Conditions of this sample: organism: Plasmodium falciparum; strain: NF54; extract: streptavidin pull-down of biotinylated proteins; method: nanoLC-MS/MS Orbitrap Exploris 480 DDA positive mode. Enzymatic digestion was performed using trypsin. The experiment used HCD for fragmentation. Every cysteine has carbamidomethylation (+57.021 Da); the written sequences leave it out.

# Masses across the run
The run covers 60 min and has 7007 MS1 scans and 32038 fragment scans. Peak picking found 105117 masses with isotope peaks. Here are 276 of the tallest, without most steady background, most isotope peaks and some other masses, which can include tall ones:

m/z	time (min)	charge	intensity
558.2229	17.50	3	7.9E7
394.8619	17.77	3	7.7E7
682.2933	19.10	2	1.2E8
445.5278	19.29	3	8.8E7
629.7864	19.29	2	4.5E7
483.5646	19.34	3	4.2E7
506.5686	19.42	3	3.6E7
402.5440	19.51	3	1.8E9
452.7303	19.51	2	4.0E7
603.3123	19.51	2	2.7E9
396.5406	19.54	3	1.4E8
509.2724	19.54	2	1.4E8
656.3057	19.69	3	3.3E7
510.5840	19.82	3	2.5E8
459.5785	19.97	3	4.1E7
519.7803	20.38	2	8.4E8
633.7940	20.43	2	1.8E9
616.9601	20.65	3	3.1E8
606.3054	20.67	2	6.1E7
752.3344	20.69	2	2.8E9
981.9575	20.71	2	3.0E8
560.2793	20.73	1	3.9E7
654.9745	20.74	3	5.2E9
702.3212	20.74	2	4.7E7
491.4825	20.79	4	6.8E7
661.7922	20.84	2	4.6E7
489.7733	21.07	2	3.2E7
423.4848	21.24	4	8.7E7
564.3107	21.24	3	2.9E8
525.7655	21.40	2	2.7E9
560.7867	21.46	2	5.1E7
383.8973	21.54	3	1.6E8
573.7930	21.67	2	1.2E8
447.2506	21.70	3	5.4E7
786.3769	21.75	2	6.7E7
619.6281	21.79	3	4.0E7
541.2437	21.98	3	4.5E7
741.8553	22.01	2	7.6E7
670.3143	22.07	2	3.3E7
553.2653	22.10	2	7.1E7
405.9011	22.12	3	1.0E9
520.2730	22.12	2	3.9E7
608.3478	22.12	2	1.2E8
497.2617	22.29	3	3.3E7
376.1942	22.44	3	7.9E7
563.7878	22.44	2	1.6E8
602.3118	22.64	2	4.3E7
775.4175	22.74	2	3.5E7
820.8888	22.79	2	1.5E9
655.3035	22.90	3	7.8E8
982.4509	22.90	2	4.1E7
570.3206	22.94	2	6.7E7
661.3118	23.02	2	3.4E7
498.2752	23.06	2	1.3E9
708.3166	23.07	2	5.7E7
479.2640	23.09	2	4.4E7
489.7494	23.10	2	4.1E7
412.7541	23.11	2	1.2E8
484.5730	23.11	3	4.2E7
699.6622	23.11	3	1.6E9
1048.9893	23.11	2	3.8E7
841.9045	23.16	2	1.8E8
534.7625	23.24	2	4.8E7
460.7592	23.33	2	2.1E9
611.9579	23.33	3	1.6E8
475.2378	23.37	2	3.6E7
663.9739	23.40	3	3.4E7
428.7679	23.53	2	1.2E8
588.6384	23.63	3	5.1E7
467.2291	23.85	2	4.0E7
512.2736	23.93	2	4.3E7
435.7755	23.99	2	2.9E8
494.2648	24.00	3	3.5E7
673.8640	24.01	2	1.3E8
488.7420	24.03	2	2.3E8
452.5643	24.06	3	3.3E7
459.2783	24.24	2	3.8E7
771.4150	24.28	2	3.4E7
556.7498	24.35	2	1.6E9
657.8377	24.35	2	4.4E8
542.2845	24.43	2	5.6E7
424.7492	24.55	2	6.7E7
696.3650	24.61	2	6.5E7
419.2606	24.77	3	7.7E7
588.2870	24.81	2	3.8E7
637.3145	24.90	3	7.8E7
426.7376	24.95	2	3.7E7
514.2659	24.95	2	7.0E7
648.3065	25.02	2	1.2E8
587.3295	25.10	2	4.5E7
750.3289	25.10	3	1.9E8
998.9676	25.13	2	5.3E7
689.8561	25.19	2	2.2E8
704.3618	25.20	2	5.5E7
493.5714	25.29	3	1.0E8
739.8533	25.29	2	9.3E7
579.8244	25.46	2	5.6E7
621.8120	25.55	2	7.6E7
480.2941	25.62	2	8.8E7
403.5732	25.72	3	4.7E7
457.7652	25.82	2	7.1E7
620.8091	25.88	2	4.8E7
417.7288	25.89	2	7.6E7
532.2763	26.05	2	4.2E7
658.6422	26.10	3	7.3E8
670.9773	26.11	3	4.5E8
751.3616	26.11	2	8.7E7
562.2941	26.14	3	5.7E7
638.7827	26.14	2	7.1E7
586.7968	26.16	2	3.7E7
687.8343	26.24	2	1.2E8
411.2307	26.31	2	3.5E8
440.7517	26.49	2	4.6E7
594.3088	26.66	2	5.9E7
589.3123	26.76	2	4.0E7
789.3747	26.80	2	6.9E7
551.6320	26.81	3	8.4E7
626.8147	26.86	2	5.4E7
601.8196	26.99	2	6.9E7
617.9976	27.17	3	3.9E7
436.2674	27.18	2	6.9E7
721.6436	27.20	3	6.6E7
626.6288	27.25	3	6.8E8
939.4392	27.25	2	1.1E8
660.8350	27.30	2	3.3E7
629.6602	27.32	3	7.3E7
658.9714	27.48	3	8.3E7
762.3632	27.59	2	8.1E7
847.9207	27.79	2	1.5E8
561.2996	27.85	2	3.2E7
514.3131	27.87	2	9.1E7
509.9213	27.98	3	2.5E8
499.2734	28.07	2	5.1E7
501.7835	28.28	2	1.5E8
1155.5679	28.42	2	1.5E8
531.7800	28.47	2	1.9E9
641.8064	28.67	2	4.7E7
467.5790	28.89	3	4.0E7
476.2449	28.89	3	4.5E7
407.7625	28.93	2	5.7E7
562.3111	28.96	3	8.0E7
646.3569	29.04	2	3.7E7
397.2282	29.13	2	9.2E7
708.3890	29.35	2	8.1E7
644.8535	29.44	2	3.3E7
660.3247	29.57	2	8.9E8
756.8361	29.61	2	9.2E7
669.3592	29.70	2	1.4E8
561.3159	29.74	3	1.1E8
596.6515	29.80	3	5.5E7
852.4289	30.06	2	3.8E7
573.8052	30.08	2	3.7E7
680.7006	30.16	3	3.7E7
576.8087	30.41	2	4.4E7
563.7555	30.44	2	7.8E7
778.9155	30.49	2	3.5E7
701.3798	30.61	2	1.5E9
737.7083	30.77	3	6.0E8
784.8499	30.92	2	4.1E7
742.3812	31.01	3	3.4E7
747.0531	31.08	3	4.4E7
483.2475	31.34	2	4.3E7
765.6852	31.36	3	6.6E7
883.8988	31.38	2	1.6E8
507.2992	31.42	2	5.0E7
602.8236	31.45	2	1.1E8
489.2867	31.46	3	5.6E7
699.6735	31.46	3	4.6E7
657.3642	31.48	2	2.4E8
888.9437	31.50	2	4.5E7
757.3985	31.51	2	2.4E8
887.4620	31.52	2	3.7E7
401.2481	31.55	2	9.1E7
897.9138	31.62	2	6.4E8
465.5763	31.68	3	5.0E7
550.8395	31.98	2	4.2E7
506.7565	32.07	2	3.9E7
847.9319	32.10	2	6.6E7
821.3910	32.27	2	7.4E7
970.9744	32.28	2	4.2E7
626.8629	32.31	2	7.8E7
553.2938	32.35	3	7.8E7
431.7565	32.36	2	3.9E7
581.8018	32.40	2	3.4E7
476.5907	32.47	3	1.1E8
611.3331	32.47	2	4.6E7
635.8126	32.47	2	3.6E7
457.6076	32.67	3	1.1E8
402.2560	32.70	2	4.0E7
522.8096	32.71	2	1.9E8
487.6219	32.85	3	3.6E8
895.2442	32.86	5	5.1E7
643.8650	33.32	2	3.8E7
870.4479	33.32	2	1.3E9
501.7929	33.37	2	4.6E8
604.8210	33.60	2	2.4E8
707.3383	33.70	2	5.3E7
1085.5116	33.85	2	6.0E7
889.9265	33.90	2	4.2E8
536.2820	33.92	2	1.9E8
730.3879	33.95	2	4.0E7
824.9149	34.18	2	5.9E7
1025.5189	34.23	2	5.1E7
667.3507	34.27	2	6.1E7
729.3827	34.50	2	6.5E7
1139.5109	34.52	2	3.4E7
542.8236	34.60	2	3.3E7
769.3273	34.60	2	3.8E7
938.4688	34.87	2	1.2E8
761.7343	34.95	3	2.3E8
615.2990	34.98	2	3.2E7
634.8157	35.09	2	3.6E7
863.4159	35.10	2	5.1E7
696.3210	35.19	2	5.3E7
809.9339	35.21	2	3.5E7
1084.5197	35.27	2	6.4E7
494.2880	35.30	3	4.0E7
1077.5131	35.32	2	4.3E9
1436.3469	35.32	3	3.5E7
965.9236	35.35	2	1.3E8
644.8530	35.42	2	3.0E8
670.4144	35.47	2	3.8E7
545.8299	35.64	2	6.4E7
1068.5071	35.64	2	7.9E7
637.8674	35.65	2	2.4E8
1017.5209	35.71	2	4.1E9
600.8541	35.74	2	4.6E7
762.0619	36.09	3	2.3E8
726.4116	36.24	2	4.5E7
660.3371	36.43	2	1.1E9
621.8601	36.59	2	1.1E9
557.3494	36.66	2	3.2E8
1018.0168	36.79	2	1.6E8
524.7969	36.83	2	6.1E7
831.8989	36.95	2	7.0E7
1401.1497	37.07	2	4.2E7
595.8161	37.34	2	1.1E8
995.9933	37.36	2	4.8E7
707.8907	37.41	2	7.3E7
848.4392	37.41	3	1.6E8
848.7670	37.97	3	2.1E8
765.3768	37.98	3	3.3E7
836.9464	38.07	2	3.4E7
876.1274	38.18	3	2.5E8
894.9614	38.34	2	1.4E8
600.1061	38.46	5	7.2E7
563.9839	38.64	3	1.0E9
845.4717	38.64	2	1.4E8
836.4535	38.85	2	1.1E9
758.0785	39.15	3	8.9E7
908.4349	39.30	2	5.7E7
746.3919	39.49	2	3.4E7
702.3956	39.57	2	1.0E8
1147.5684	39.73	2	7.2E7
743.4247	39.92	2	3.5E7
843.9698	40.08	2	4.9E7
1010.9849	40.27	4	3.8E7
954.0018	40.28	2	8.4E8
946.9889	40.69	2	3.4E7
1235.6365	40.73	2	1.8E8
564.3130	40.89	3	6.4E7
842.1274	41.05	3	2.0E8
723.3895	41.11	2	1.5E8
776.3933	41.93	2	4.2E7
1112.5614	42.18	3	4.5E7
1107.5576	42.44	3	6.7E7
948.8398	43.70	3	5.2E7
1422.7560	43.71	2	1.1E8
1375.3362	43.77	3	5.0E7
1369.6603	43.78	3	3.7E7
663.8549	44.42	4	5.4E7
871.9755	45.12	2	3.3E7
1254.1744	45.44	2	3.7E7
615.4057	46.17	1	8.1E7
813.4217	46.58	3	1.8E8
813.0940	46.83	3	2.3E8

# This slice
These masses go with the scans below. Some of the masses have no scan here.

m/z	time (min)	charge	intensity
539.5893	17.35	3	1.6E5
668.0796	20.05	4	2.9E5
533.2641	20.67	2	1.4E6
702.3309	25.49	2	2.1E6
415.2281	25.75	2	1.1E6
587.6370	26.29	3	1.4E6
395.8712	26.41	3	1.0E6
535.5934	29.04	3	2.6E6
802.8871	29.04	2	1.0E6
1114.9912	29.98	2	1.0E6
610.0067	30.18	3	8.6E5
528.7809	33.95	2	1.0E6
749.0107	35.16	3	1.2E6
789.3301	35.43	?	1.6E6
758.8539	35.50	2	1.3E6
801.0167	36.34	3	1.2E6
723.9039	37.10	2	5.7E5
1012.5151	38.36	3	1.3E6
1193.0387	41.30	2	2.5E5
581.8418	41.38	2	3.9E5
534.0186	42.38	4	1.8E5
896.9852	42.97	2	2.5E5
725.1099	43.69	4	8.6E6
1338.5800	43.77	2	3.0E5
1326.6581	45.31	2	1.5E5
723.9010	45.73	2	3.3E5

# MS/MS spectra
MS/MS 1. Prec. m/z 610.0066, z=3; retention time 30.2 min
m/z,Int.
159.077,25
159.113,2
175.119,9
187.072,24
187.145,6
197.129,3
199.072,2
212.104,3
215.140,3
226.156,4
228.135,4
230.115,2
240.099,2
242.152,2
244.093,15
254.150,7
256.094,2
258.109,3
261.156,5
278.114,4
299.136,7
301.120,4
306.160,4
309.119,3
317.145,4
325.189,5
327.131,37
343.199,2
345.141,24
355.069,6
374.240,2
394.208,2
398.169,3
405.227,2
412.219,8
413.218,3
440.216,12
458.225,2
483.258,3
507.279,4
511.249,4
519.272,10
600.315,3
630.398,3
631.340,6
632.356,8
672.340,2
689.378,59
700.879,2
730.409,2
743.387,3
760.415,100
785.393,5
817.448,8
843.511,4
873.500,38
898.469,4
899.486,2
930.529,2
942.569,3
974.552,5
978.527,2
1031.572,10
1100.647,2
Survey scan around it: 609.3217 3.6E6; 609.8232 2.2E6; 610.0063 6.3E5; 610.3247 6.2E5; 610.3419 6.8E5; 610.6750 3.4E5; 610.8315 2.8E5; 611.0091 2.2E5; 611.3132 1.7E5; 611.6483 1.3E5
Fragment annotation:
261.156,y_2 +NK
374.240,y_3 +I
631.340,y_5 +EQ
730.409,y_6 +V
817.448,y_7 +S
930.529,y_8 +L
1100.647,y_10 +GI
632.356,y_11++ +Y
700.879,y_12++ +H
228.135,b_2 +IN
785.393,b_7
898.469,b_8 +I
Top hit: INTVHYGILSVEQINK (90%)

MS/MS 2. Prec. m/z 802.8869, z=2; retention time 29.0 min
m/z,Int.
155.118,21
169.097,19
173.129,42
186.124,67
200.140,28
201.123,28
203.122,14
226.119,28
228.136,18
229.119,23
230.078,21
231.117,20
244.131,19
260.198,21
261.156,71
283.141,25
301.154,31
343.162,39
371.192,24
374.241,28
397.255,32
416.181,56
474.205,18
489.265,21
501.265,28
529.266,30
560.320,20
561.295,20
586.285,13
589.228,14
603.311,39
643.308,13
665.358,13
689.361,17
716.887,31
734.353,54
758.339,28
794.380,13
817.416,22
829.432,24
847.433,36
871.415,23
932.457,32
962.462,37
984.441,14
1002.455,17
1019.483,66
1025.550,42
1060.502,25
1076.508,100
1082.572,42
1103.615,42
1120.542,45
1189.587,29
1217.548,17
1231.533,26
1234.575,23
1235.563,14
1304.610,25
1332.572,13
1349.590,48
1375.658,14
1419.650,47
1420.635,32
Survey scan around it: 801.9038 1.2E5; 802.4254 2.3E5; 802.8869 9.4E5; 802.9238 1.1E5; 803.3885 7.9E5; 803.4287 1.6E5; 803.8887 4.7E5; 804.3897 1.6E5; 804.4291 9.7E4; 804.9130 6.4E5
Fragment annotation:
261.156,y_2 +NK
374.241,y_3 +L
489.265,y_4 +D
603.311,y_5 +N
734.353,y_6 +M
847.433,y_7 +I
962.462,y_8 +D
1076.508,y_9 +N
1189.587,y_10 +I
1304.610,y_11 +D
1419.650,y_12 +D
186.124,b_2 +GK
301.154,b_3 +D
416.181,b_4 +D
529.266,b_5 +I
643.308,b_6 +N
758.339,b_7 +D
871.415,b_8 +I
1002.455,b_9 +M
1231.533,b_11 +ND
244.131,y_2-NH3
586.285,y_5-NH3
829.432,y_7-H2O
169.097,b_2-NH3
283.141,b_3-H2O
984.441,b_9-H2O
501.265,a_5
794.380,parent-NH3++
200.140,internal-IN-CO
201.123,internal-DI-CO
228.136,internal-IN
229.119,internal-DI
230.078,internal-ND
343.162,internal-DIN
474.205,internal-NDIM
Top hit: GKDDINDIMNDLNK (99%)

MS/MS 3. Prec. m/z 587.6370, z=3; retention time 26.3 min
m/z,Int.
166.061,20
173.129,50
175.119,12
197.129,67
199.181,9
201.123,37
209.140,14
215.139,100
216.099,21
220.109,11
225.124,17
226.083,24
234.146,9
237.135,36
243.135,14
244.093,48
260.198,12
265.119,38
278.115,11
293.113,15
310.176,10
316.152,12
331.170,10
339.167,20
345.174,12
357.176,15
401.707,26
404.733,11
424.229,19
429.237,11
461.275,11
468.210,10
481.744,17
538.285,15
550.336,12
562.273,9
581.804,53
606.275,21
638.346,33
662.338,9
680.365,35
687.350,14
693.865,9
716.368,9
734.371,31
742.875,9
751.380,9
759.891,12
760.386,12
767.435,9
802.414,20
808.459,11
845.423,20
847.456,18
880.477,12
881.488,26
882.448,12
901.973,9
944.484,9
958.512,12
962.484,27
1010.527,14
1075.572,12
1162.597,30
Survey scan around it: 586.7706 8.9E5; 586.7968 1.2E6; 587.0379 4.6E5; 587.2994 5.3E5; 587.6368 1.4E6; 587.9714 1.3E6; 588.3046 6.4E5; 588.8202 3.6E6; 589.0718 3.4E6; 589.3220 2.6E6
Fragment annotation:
234.146,y_2 +SK
606.275,y_5 +EDQ
734.371,y_6 +K
847.456,y_7 +I
424.229,y_7++
962.484,y_8 +D
481.744,y_8++
1075.572,y_9 +L
538.285,y_9++
1162.597,y_10 +S
581.804,y_10++
638.346,y_11++ +I
759.891,y_13++ +NE
243.135,b_2 +EI
357.176,b_3 +N
345.174,y_3-NH3
716.368,y_6-H2O
944.484,y_8-H2O
693.865,y_12-H2O++
751.380,y_13-NH3++
225.124,b_2-H2O
339.167,b_3-H2O
468.210,b_4-H2O
215.139,a_2
173.129,internal-IS-CO
201.123,internal-IS
216.099,internal-QS
226.083,internal-NE-H2O
244.093,internal-NE
316.152,internal-SLD
429.237,internal-ISLD
760.386,y_13++ 13C
Top hit: EINEISLDIKEDQSK (99%)

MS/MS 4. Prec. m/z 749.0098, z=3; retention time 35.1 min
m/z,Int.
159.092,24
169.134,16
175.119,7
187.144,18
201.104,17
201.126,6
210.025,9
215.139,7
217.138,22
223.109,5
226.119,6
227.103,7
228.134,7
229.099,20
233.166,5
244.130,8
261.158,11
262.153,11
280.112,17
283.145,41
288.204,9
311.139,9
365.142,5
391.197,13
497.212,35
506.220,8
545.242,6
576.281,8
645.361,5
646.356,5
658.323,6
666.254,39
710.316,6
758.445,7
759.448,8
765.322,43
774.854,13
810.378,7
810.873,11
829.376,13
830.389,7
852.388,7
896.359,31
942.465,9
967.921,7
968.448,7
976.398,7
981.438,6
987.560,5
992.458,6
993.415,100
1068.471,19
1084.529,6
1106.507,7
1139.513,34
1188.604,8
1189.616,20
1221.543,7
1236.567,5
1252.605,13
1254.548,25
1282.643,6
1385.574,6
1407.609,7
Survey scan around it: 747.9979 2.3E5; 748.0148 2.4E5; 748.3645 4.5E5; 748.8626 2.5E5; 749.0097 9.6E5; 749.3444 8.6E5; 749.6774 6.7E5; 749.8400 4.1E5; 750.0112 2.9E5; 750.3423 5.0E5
Fragment annotation:
175.119,y_1 +R
262.153,y_2 +S
391.197,y_3 +E
506.220,y_4 +D
666.254,y_5 +C
765.322,y_6 +V
896.359,y_7 +M
993.415,y_8 +P
497.212,y_8++
1106.507,y_9 +I
1221.543,y_10 +D
1407.609,y_11 +W
311.139,b_2 +FY
710.316,b_6
1139.513,b_9 +KWD
1252.605,b_10 +I
976.398,y_8-NH3
545.242,y_9-NH3++
283.145,a_2
201.104,internal-PM-CO
228.134,internal-NL
229.099,internal-PM
244.130,internal-DK
159.092,imm W
Top hit: FYGNLDKWDIPMVCDESR (99%)
Probably mixed in: IMWSEFEWENK, charge 2, m/z 749.84; its peaks: y_2 261.158, y_4 576.281, y_6 852.388, y_7 981.438, y_8 1068.471, y_9 1254.548

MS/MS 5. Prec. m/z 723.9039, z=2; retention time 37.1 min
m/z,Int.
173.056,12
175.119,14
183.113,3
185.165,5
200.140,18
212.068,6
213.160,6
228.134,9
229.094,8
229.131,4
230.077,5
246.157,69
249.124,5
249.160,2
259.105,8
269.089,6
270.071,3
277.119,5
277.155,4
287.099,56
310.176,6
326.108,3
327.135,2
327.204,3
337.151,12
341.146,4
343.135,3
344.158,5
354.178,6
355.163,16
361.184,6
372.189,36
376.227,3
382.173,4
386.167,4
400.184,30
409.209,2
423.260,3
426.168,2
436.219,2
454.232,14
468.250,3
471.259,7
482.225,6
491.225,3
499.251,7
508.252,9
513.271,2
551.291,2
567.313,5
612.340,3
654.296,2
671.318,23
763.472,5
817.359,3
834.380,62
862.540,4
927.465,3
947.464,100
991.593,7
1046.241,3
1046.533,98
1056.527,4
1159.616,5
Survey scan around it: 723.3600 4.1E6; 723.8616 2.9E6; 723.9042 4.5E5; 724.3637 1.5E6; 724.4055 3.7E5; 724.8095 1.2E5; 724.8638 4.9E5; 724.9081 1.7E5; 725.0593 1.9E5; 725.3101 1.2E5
Fragment annotation:
310.176,y_2 +YK
423.260,y_3 +I
763.472,y_6 +LNI
862.540,y_7 +V
991.593,y_8 +E
229.094,b_2 +NN
343.135,b_3 +N
212.068,b_2-NH3
326.108,b_3-NH3
Top hit: NNNLEVLNIIYK (90%)
Probably mixed in: GDNIVLYYFDAR, charge 2, m/z 723.36; its peaks: b_2 173.056, y_1 175.119, y_2 246.157, b_3 287.099, y_3 361.184, b_4 400.184, b_5 499.251, y_4 508.252, b_6 612.340, y_5 671.318, y_6 834.380, y_7 947.464, y_8 1046.533, y_9 1159.616

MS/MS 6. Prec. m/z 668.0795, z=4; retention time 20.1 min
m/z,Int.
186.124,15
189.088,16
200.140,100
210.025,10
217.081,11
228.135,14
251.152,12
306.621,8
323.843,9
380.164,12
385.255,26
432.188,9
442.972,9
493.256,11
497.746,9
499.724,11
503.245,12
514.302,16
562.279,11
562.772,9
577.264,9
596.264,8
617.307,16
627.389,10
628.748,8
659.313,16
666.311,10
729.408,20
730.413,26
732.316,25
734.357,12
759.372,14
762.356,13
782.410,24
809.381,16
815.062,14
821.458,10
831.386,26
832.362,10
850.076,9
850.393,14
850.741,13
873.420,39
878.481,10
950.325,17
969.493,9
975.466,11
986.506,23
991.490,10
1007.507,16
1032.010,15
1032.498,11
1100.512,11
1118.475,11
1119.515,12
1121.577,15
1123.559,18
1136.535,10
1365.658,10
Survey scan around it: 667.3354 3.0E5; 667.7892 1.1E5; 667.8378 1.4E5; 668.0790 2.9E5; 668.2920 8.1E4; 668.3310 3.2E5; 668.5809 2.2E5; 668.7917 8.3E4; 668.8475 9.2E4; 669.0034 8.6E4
Fragment annotation:
759.372,y_6
873.420,y_7 +N
986.506,y_8 +I
1123.559,y_9 +H
562.279,y_9++
1365.658,y_11 +NQ
975.466,y_16++
1032.010,y_17++ +I
1100.512,y_18++ +H
228.135,b_2 +NI
969.493,y_8-NH3
617.307,y_10-H2O++
200.140,a_2
Top hit: NINQHINENNINQHINENNINR (90%)

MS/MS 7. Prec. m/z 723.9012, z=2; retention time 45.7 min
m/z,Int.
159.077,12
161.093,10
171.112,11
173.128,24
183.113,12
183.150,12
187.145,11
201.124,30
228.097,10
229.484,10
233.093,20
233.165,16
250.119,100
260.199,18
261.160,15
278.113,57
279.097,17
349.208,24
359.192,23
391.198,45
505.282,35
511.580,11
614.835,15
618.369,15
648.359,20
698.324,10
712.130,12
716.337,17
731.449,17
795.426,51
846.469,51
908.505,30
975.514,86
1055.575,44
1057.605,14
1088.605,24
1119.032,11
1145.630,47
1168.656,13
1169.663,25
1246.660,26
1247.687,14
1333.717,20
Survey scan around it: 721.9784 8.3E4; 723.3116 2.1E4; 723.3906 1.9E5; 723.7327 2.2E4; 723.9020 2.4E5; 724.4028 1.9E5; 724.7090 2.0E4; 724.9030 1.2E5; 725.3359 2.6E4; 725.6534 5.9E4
Fragment annotation:
260.199,y_2 +LK
505.282,y_4 +NM
618.369,y_5 +I
731.449,y_6 +L
846.469,y_7 +D
975.514,y_8 +E
1088.605,y_9 +I
1145.630,y_10 +G
1246.660,y_11 +T
1333.717,y_12 +S
201.124,b_2 +IS
359.192,b_4 +TG
716.337,b_7 +IED
614.835,y_11-H2O++
183.113,b_2-H2O
698.324,b_7-H2O
173.128,a_2
159.077,internal-TG
171.112,internal-GI
Top hit: ISTGIEDLINMLK (99%)
Probably mixed in: NYIFIFGEITTK, charge 2, m/z 723.39; its peaks: b_2 278.113, y_3 349.208, b_3 391.198, y_6 648.359, y_7 795.426, y_8 908.505, y_9 1055.575, y_10 1168.656

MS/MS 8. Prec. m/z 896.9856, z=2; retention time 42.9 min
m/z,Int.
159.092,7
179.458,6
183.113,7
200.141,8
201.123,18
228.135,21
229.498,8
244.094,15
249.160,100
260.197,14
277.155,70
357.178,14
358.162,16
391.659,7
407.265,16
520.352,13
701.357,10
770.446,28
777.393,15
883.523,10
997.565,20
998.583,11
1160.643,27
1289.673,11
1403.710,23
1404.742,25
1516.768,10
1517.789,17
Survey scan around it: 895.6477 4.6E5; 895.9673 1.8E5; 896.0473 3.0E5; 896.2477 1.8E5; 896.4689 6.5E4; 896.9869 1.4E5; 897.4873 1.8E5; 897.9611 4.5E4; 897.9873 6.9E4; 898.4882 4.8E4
Fragment annotation:
260.197,y_2 +IK
407.265,y_3 +F
520.352,y_4 +I
770.446,y_6 +SY
883.523,y_7 +I
997.565,y_8 +N
1160.643,y_9 +Y
1289.673,y_10 +E
1403.710,y_11 +N
277.155,b_2 +LY
249.160,a_2
183.113,internal-IS-H2O
200.141,internal-LN-CO
201.123,internal-IS
228.135,internal-LN
244.094,internal-NE
357.178,internal-LNE
Top hit: LYLNEYNISYIFIK (99%)

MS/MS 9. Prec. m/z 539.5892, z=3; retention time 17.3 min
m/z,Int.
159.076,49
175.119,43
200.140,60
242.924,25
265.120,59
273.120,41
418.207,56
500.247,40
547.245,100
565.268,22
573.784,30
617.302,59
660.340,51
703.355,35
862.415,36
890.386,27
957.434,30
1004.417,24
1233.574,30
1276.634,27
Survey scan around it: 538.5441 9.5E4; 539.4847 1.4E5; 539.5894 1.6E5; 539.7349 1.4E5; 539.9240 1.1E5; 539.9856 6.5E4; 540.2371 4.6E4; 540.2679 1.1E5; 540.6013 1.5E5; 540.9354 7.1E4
Fragment annotation:
175.119,y_1 +R
418.207,y_3 +NE
547.245,y_4 +E
660.340,y_5 +L
890.386,y_7 +DD
1004.417,y_8 +N
500.247,b_4
957.434,b_8
265.120,y_4-H2O++
Top hit: KNEQINDDLENER (99%)

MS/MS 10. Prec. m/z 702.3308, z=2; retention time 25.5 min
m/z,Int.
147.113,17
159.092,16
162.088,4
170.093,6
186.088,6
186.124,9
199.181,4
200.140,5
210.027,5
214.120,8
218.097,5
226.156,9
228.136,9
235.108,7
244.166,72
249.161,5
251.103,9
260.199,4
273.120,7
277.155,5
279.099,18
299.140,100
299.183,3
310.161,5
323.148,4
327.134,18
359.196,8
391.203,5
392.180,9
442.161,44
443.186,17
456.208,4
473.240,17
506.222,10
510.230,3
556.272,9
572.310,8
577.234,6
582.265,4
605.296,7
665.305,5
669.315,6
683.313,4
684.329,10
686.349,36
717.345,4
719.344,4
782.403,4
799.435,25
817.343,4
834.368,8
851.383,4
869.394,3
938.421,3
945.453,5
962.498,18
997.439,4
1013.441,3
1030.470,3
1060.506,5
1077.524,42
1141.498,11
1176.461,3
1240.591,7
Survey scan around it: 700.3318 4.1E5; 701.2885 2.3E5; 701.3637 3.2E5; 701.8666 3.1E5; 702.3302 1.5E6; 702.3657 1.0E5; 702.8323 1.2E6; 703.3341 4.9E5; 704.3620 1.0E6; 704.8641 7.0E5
Fragment annotation:
147.113,y_1 +K
244.166,y_2 +P
359.196,y_3 +D
473.240,y_4 +N
572.310,y_5 +V
686.349,y_6 +N
799.435,y_7 +I
962.498,y_8 +Y
1077.524,y_9 +D
1240.591,y_10 +Y
327.134,b_2 +YY
442.161,b_3 +D
226.156,y_2-H2O
456.208,y_4-NH3
669.315,y_6-NH3
782.403,y_7-NH3
1060.506,y_9-NH3
299.140,a_2
186.124,internal-NV-CO
200.140,internal-IN-CO
214.120,internal-NV
228.136,internal-IN
249.161,internal-YI-CO
251.103,internal-YD-CO
277.155,internal-YI
279.099,internal-YD
392.180,internal-DYI
Top hit: YYDYINVNDPK (99%)

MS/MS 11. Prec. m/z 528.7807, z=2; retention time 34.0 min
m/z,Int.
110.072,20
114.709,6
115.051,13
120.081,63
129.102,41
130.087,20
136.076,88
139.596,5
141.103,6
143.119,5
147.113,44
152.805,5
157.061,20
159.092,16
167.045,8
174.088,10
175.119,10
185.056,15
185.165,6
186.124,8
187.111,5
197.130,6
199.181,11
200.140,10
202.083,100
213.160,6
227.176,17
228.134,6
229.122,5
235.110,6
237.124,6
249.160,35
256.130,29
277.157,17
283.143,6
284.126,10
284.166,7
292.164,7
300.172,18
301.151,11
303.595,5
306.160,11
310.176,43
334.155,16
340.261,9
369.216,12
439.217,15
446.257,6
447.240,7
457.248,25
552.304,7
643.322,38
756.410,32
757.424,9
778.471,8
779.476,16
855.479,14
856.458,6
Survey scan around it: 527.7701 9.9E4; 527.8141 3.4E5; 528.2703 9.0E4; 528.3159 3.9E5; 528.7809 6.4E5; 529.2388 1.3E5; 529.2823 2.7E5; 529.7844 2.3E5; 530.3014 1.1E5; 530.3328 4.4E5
Fragment annotation:
147.113,y_1 +K
310.176,y_2 +Y
457.248,y_3 +F
643.322,y_4 +W
756.410,y_5 +L
855.479,y_6 +V
202.083,b_2 +SN
301.151,b_3 +V
129.102,y_1-H2O
130.087,y_1-NH3
292.164,y_2-H2O
185.056,b_2-NH3
283.143,b_3-H2O
284.126,b_3-NH3
174.088,a_2
185.165,internal-VL-CO
213.160,internal-VL
300.172,internal-LW
306.160,internal-WF-CO
334.155,internal-WF
447.240,internal-LWF
120.081,imm F
136.076,imm Y
159.092,imm W
Top hit: SNVLWFYK (99%)

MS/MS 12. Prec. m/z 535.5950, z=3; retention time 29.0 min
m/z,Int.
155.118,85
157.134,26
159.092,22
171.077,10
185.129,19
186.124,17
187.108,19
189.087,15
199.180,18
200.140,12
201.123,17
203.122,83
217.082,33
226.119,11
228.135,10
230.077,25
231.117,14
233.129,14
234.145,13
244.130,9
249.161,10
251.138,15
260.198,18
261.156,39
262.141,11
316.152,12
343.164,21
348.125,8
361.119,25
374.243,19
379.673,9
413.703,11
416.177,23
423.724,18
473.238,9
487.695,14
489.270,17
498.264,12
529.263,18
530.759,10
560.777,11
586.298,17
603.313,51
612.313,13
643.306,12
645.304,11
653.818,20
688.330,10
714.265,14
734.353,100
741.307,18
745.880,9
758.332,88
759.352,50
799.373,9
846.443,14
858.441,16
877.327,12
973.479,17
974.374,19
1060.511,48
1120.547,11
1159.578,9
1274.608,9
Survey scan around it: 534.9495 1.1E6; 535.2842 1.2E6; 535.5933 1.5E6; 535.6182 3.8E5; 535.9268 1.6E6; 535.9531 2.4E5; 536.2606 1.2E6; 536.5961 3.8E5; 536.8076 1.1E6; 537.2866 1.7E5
The same neutral mass as scan 2, in a different charge state and at about the same time. Shared peaks include scan 2's b_5, b_6, b_7, y_2, y_3, y_4, y_5 and y_6.
Fragment annotation:
261.156,y_2 +NK
374.243,y_3 +L
489.270,y_4 +D
603.313,y_5 +N
734.353,y_6 +M
186.124,b_2 +GK
416.177,b_4 +DD
529.263,b_5 +I
643.306,b_6 +N
758.332,b_7 +D
379.673,b_7++
244.130,y_2-NH3
586.298,y_10-H2O++
741.307,b_7-NH3
343.164,internal-DIN
361.119,internal-MND
Top hit: GKDDINDIMNDLNK (99%)

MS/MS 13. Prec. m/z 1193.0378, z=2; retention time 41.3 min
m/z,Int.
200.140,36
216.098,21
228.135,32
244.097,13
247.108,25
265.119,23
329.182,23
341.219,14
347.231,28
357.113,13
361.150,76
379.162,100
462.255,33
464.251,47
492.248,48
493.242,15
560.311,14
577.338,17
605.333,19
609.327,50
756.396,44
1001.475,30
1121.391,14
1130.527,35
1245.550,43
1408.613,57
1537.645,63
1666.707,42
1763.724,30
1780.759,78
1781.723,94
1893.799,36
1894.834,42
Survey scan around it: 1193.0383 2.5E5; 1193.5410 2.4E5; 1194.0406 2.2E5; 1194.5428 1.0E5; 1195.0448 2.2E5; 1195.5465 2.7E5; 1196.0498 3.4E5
Fragment annotation:
347.231,y_3 +SLK
462.255,y_4 +D
609.327,y_5 +F
756.396,y_6 +F
1001.475,y_8 +NM
1130.527,y_9 +E
1245.550,y_10 +D
1408.613,y_11 +Y
1537.645,y_12 +E
1666.707,y_13 +E
1780.759,y_14 +N
1893.799,y_15 +L
265.119,b_2 +YT
379.162,b_3 +N
492.248,b_4 +L
605.333,b_5 +L
1763.724,y_14-NH3
247.108,b_2-H2O
361.150,b_3-H2O
464.251,a_4
577.338,a_5
200.140,internal-NL-CO
216.098,internal-TN
228.135,internal-NL
329.182,internal-TNL
341.219,internal-NLL
Top hit: YTNLLNEEYDENMFFDSLK (99%)

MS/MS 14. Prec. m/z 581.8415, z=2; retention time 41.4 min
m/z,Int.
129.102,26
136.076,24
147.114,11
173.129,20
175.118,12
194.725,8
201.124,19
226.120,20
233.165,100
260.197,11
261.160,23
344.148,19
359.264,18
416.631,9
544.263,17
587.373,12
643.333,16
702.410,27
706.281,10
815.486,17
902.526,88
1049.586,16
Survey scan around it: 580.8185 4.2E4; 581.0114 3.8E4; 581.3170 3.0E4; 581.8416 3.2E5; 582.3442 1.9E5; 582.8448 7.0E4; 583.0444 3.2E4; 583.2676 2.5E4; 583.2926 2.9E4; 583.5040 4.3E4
Fragment annotation:
147.114,y_1 +K
260.197,y_2 +L
359.264,y_3 +V
587.373,y_5 +LD
702.410,y_6 +D
815.486,y_7 +I
902.526,y_8 +S
1049.586,y_9 +F
261.160,b_2 +LF
129.102,y_1-H2O
233.165,a_2
173.129,internal-SI-CO
201.124,internal-SI
344.148,internal-DLD
Top hit: LFSIDLDVLK (99%)

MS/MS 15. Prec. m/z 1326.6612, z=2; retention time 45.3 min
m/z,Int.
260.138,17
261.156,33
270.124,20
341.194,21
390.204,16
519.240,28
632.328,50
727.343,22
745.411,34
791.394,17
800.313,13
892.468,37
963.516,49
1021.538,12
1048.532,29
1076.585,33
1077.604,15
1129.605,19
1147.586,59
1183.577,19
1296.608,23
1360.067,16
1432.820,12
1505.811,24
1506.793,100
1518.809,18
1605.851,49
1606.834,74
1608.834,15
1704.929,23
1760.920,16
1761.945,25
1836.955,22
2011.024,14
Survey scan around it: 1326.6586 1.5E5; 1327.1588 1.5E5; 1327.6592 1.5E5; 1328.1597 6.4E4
Fragment annotation:
261.156,y_2 +NK
390.204,y_3 +E
519.240,y_4 +E
632.328,y_5 +I
745.411,y_6 +I
892.468,y_7 +F
963.516,y_8 +A
1076.585,y_9 +I
1518.809,y_13
1605.851,y_14 +S
1704.929,y_15 +V
270.124,b_2-H2O
800.313,b_7-NH3
260.138,a_2
Top hit: WTVDNNSMVSSNQIIAFIIEENK (99%)

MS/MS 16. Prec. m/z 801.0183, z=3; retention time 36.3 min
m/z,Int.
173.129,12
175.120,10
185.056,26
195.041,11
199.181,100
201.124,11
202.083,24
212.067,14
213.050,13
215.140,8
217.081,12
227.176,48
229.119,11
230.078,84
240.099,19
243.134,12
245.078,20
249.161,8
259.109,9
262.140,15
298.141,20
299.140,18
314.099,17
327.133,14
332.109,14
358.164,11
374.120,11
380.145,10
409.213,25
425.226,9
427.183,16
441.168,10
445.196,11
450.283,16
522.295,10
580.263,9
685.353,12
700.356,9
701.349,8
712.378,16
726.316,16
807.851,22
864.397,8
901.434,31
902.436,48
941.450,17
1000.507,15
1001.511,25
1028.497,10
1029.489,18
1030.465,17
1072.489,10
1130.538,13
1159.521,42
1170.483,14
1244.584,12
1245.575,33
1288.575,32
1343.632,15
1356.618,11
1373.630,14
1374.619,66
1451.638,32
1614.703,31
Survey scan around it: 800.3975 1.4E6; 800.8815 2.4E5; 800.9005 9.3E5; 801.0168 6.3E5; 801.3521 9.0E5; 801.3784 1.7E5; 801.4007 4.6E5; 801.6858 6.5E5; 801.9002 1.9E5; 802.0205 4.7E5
Fragment annotation:
175.120,y_1 +R
450.283,y_3 +KF
712.378,y_5 +FD
941.450,y_7 +ND
1072.489,y_8 +M
1159.521,y_9 +S
580.263,y_9++
1288.575,y_10 +E
1451.638,y_11 +Y
726.316,y_11++
1614.703,y_12 +Y
807.851,y_12++
864.397,y_13++ +I
230.078,b_2 +DN
212.067,b_2-H2O
213.050,b_2-NH3
441.168,b_4-NH3
202.083,a_2
314.099,internal-DES-H2O
332.109,internal-DES
358.164,internal-LDE
380.145,internal-YES
445.196,internal-LDES
Top hit: DNLDESIYYESMNDFDKFR (99%)
Probably mixed in: LLEDEVSEYIFDK, charge 2, m/z 800.40; its peaks: b_2 227.176, y_2 262.140, y_4 522.295, y_5 685.353, y_7 901.434, y_8 1000.507

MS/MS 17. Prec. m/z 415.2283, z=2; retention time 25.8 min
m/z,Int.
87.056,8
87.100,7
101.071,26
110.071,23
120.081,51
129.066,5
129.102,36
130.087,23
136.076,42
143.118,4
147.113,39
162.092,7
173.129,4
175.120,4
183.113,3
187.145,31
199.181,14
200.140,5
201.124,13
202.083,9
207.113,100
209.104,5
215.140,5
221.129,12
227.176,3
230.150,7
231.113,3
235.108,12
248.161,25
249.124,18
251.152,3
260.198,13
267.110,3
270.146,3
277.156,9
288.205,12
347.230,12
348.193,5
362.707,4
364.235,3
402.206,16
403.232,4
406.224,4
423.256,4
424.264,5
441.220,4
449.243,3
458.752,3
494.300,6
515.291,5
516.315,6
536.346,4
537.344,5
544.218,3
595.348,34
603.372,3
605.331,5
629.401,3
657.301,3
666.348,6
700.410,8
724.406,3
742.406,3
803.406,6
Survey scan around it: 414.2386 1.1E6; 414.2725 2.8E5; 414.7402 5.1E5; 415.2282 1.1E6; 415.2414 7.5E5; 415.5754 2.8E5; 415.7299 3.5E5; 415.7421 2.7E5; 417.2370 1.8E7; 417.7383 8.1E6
Fragment annotation:
147.113,y_1 +K
494.300,y_4 +SLF
595.348,y_5 +T
742.406,y_6 +F
235.108,b_2 +SF
129.102,y_1-H2O
130.087,y_1-NH3
277.156,y_2-NH3
724.406,y_6-H2O
362.707,y_6-H2O++
207.113,a_2
406.224,parent-H2O++
348.193,internal-SLF
449.243,internal-FTSL
120.081,imm F
Top hit: SFTSLFK (60%); or other (40%)

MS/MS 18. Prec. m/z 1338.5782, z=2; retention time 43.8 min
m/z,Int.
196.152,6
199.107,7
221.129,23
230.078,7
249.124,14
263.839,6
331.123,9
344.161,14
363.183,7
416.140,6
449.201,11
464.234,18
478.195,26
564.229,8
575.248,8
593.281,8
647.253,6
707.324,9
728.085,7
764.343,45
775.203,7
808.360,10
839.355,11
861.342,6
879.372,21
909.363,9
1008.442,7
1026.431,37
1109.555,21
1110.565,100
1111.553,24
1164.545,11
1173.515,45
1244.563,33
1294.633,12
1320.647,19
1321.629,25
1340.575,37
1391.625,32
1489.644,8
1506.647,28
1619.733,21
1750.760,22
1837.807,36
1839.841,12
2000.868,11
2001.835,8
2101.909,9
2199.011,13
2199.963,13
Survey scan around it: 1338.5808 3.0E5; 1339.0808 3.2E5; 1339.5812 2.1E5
Fragment annotation:
363.183,y_3 +TDK
464.234,y_4 +T
593.281,y_5 +E
707.324,y_6 +N
764.343,y_7 +G
879.372,y_8 +D
1026.431,y_9 +F
1173.515,y_10 +F
1244.563,y_11 +A
1391.625,y_12 +F
1506.647,y_13 +D
1619.733,y_14 +L
1750.760,y_15 +M
1837.807,y_16 +S
2000.868,y_17 +Y
2101.909,y_18 +T
249.124,b_2 +FT
478.195,b_4 +ND
575.248,b_5 +P
839.355,b_7 +TY
1008.442,y_9-H2O
909.363,b_8-NH3
221.129,a_2
199.107,internal-PT
230.078,internal-ND
331.123,internal-TND
416.140,internal-DGNE
Top hit: FTNDPTYSMLDFAFFDGNETTDK (99%)

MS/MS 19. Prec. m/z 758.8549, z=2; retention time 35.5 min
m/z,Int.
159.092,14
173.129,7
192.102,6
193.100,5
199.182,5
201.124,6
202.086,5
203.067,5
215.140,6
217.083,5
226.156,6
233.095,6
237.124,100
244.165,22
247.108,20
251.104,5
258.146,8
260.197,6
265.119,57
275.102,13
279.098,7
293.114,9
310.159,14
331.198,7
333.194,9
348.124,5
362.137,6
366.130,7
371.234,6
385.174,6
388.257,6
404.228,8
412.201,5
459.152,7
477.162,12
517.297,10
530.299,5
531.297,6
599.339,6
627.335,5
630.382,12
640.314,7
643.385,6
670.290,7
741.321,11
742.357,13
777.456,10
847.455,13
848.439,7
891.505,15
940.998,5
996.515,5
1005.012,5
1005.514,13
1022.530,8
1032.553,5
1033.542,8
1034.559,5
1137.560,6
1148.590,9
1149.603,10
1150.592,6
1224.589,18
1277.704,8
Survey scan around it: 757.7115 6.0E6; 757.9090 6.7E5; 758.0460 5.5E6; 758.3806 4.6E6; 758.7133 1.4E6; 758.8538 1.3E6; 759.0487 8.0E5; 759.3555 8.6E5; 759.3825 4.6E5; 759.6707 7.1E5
Fragment annotation:
260.197,y_2 +LK
388.257,y_3 +Q
517.297,y_4 +E
630.382,y_5 +L
777.456,y_6 +F
891.505,y_7 +N
1022.530,y_8 +M
1137.560,y_9 +D
1224.589,y_10 +S
293.114,b_2 +EY
371.234,y_3-NH3
1005.514,y_8-NH3
275.102,b_2-H2O
362.137,b_3-H2O
477.162,b_4-H2O
265.119,a_2
366.130,internal-YSD
Top hit: EYSDMNFLEQLK (99%)

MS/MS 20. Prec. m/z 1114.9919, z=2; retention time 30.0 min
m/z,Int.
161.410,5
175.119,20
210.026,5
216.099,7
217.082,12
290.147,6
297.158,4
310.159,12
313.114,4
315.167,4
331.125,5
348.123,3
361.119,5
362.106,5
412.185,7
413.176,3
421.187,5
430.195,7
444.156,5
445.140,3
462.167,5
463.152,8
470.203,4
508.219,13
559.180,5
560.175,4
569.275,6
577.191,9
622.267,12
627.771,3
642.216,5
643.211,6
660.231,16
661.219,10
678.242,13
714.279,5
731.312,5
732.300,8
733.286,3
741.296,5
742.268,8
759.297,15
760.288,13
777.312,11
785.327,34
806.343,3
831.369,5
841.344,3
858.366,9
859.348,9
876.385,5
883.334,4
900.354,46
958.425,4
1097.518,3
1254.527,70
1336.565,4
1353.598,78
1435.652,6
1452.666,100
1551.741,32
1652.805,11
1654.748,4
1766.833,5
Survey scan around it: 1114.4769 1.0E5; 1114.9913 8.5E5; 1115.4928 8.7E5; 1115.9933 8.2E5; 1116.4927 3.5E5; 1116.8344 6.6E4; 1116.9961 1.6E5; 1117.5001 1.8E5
Fragment annotation:
175.119,y_1 +R
290.147,y_2 +D
421.187,y_3 +M
508.219,y_4 +S
622.267,y_5 +N
785.327,y_6 +Y
900.354,y_7 +D
1254.527,y_8 +K[Biotin]
627.771,y_8++
1353.598,y_9 +V
1452.666,y_10 +V
1551.741,y_11 +V
1766.833,y_13 +NT
217.082,b_2 +TD
348.123,b_3 +M
463.152,b_4 +D
577.191,b_5 +N
678.242,b_6 +T
777.312,b_7 +V
876.385,b_8 +V
883.334,y_7-NH3
1336.565,y_9-NH3
1435.652,y_10-NH3
445.140,b_4-H2O
559.180,b_5-H2O
560.175,b_5-NH3
660.231,b_6-H2O
661.219,b_6-NH3
759.297,b_7-H2O
760.288,b_7-NH3
858.366,b_8-H2O
859.348,b_8-NH3
958.425,b_9-NH3
216.099,internal-NT
297.158,internal-NTV-H2O
313.114,internal-DNT-H2O
315.167,internal-NTV
331.125,internal-DNT
361.119,internal-MDN
430.195,internal-DNTV
462.167,internal-MDNT
569.275,internal-VK[Biotin]D
Top hit: TDMDNTVVVK[Biotin]DYNSMDR (90%)

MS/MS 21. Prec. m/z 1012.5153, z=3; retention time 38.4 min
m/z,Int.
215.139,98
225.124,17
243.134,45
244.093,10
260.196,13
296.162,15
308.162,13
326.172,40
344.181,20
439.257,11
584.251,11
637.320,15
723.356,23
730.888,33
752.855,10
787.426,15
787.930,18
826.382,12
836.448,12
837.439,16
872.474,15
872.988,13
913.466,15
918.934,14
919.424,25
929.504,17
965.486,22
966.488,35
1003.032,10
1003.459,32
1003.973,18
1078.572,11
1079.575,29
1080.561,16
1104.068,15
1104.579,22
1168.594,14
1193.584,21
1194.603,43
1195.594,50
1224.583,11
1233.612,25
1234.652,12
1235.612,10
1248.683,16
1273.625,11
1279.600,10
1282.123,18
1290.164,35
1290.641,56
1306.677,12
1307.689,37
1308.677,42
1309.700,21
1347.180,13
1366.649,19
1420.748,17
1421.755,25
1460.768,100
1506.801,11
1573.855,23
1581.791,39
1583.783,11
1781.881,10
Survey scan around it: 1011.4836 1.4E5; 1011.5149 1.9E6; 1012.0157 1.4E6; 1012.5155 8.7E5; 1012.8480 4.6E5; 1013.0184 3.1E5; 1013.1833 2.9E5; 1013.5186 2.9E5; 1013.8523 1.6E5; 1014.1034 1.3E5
Fragment annotation:
1248.683,y_8
1460.768,y_10 +PD
730.888,y_10++
1573.855,y_11 +I
787.426,y_11++
872.474,y_13++ +GI
929.504,y_14++ +N
1003.032,y_15++ +F
1104.068,y_17++ +SD
1168.594,y_18++ +E
243.134,b_2 +EI
344.181,b_3 +T
1224.583,y_19-NH3++
225.124,b_2-H2O
326.172,b_3-H2O
439.257,b_4-H2O
1003.973,b_18-NH3++
215.139,a_2
787.930,y_11++ 13C
1104.579,y_17++ 13C
Top hit: EITINEESDFNGIIPDHVQK[Biotin]IIER (30%); or other (70%)

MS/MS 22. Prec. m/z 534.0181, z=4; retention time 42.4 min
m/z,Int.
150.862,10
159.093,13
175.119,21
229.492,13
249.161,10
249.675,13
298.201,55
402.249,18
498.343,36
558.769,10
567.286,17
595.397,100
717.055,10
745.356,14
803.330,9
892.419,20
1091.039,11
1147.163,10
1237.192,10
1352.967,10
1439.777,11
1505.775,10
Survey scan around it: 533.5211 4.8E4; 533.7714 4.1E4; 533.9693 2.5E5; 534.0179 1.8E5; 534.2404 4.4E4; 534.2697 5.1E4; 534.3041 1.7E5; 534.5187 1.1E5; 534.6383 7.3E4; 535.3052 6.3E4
Fragment annotation: -
Top hit: no peptide assigned

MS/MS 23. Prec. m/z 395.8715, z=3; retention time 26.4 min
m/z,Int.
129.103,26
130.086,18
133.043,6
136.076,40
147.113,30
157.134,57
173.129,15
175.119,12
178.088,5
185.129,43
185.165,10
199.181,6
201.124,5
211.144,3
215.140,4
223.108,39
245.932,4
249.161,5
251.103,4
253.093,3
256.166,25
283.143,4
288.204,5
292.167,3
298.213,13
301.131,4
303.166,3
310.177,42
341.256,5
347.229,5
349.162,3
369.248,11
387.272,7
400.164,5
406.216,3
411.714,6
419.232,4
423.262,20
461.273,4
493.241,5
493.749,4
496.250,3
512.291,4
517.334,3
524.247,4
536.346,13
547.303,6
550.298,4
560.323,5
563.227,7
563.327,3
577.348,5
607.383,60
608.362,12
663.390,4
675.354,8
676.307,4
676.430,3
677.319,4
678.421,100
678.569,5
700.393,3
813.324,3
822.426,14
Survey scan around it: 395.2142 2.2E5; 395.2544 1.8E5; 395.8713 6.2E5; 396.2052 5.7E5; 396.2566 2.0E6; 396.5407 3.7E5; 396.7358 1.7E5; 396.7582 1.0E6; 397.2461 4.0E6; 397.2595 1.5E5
Fragment annotation:
147.113,y_1 +K
423.262,y_3 +YI
560.323,y_4 +H
675.354,y_5 +D
822.426,y_6 +F
411.714,y_6++
493.241,y_7++ +Y
201.124,b_2 +IS
129.103,y_1-H2O
130.086,y_1-NH3
173.129,a_2
400.164,internal-FDH
563.227,internal-YFDH
136.076,imm Y
Top hit: ISYFDHYIK (95%)
Probably mixed in: IAALLYK, charge 2, m/z 396.26; its peaks: b_2 185.129, b_3 256.166, y_2 310.177, y_4 536.346, y_5 607.383, y_6 678.421

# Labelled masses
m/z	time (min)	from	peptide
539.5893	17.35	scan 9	KNEQINDDLENER
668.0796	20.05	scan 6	NINQHINENNINQHINENNINR
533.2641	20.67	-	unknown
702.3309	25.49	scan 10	YYDYINVNDPK
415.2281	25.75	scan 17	SFTSLFK (uncertain)
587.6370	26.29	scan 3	EINEISLDIKEDQSK
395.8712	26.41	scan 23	ISYFDHYIK
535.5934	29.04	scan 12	GKDDINDIMNDLNK
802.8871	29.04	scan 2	GKDDINDIMNDLNK
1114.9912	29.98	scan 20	TDMDNTVVVK[Biotin]DYNSMDR
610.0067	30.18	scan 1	INTVHYGILSVEQINK
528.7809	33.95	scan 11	SNVLWFYK
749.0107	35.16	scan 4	FYGNLDKWDIPMVCDESR
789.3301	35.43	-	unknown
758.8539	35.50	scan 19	EYSDMNFLEQLK
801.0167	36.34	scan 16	DNLDESIYYESMNDFDKFR
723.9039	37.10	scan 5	NNNLEVLNIIYK
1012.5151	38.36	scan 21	EITINEESDFNGIIPDHVQK[Biotin]IIER (only a guess)
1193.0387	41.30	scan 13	YTNLLNEEYDENMFFDSLK
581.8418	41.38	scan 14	LFSIDLDVLK
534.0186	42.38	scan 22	unknown
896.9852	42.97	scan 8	LYLNEYNISYIFIK
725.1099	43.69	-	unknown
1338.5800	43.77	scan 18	FTNDPTYSMLDFAFFDGNETTDK
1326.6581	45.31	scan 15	WTVDNNSMVSSNQIIAFIIEENK
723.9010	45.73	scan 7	ISTGIEDLINMLK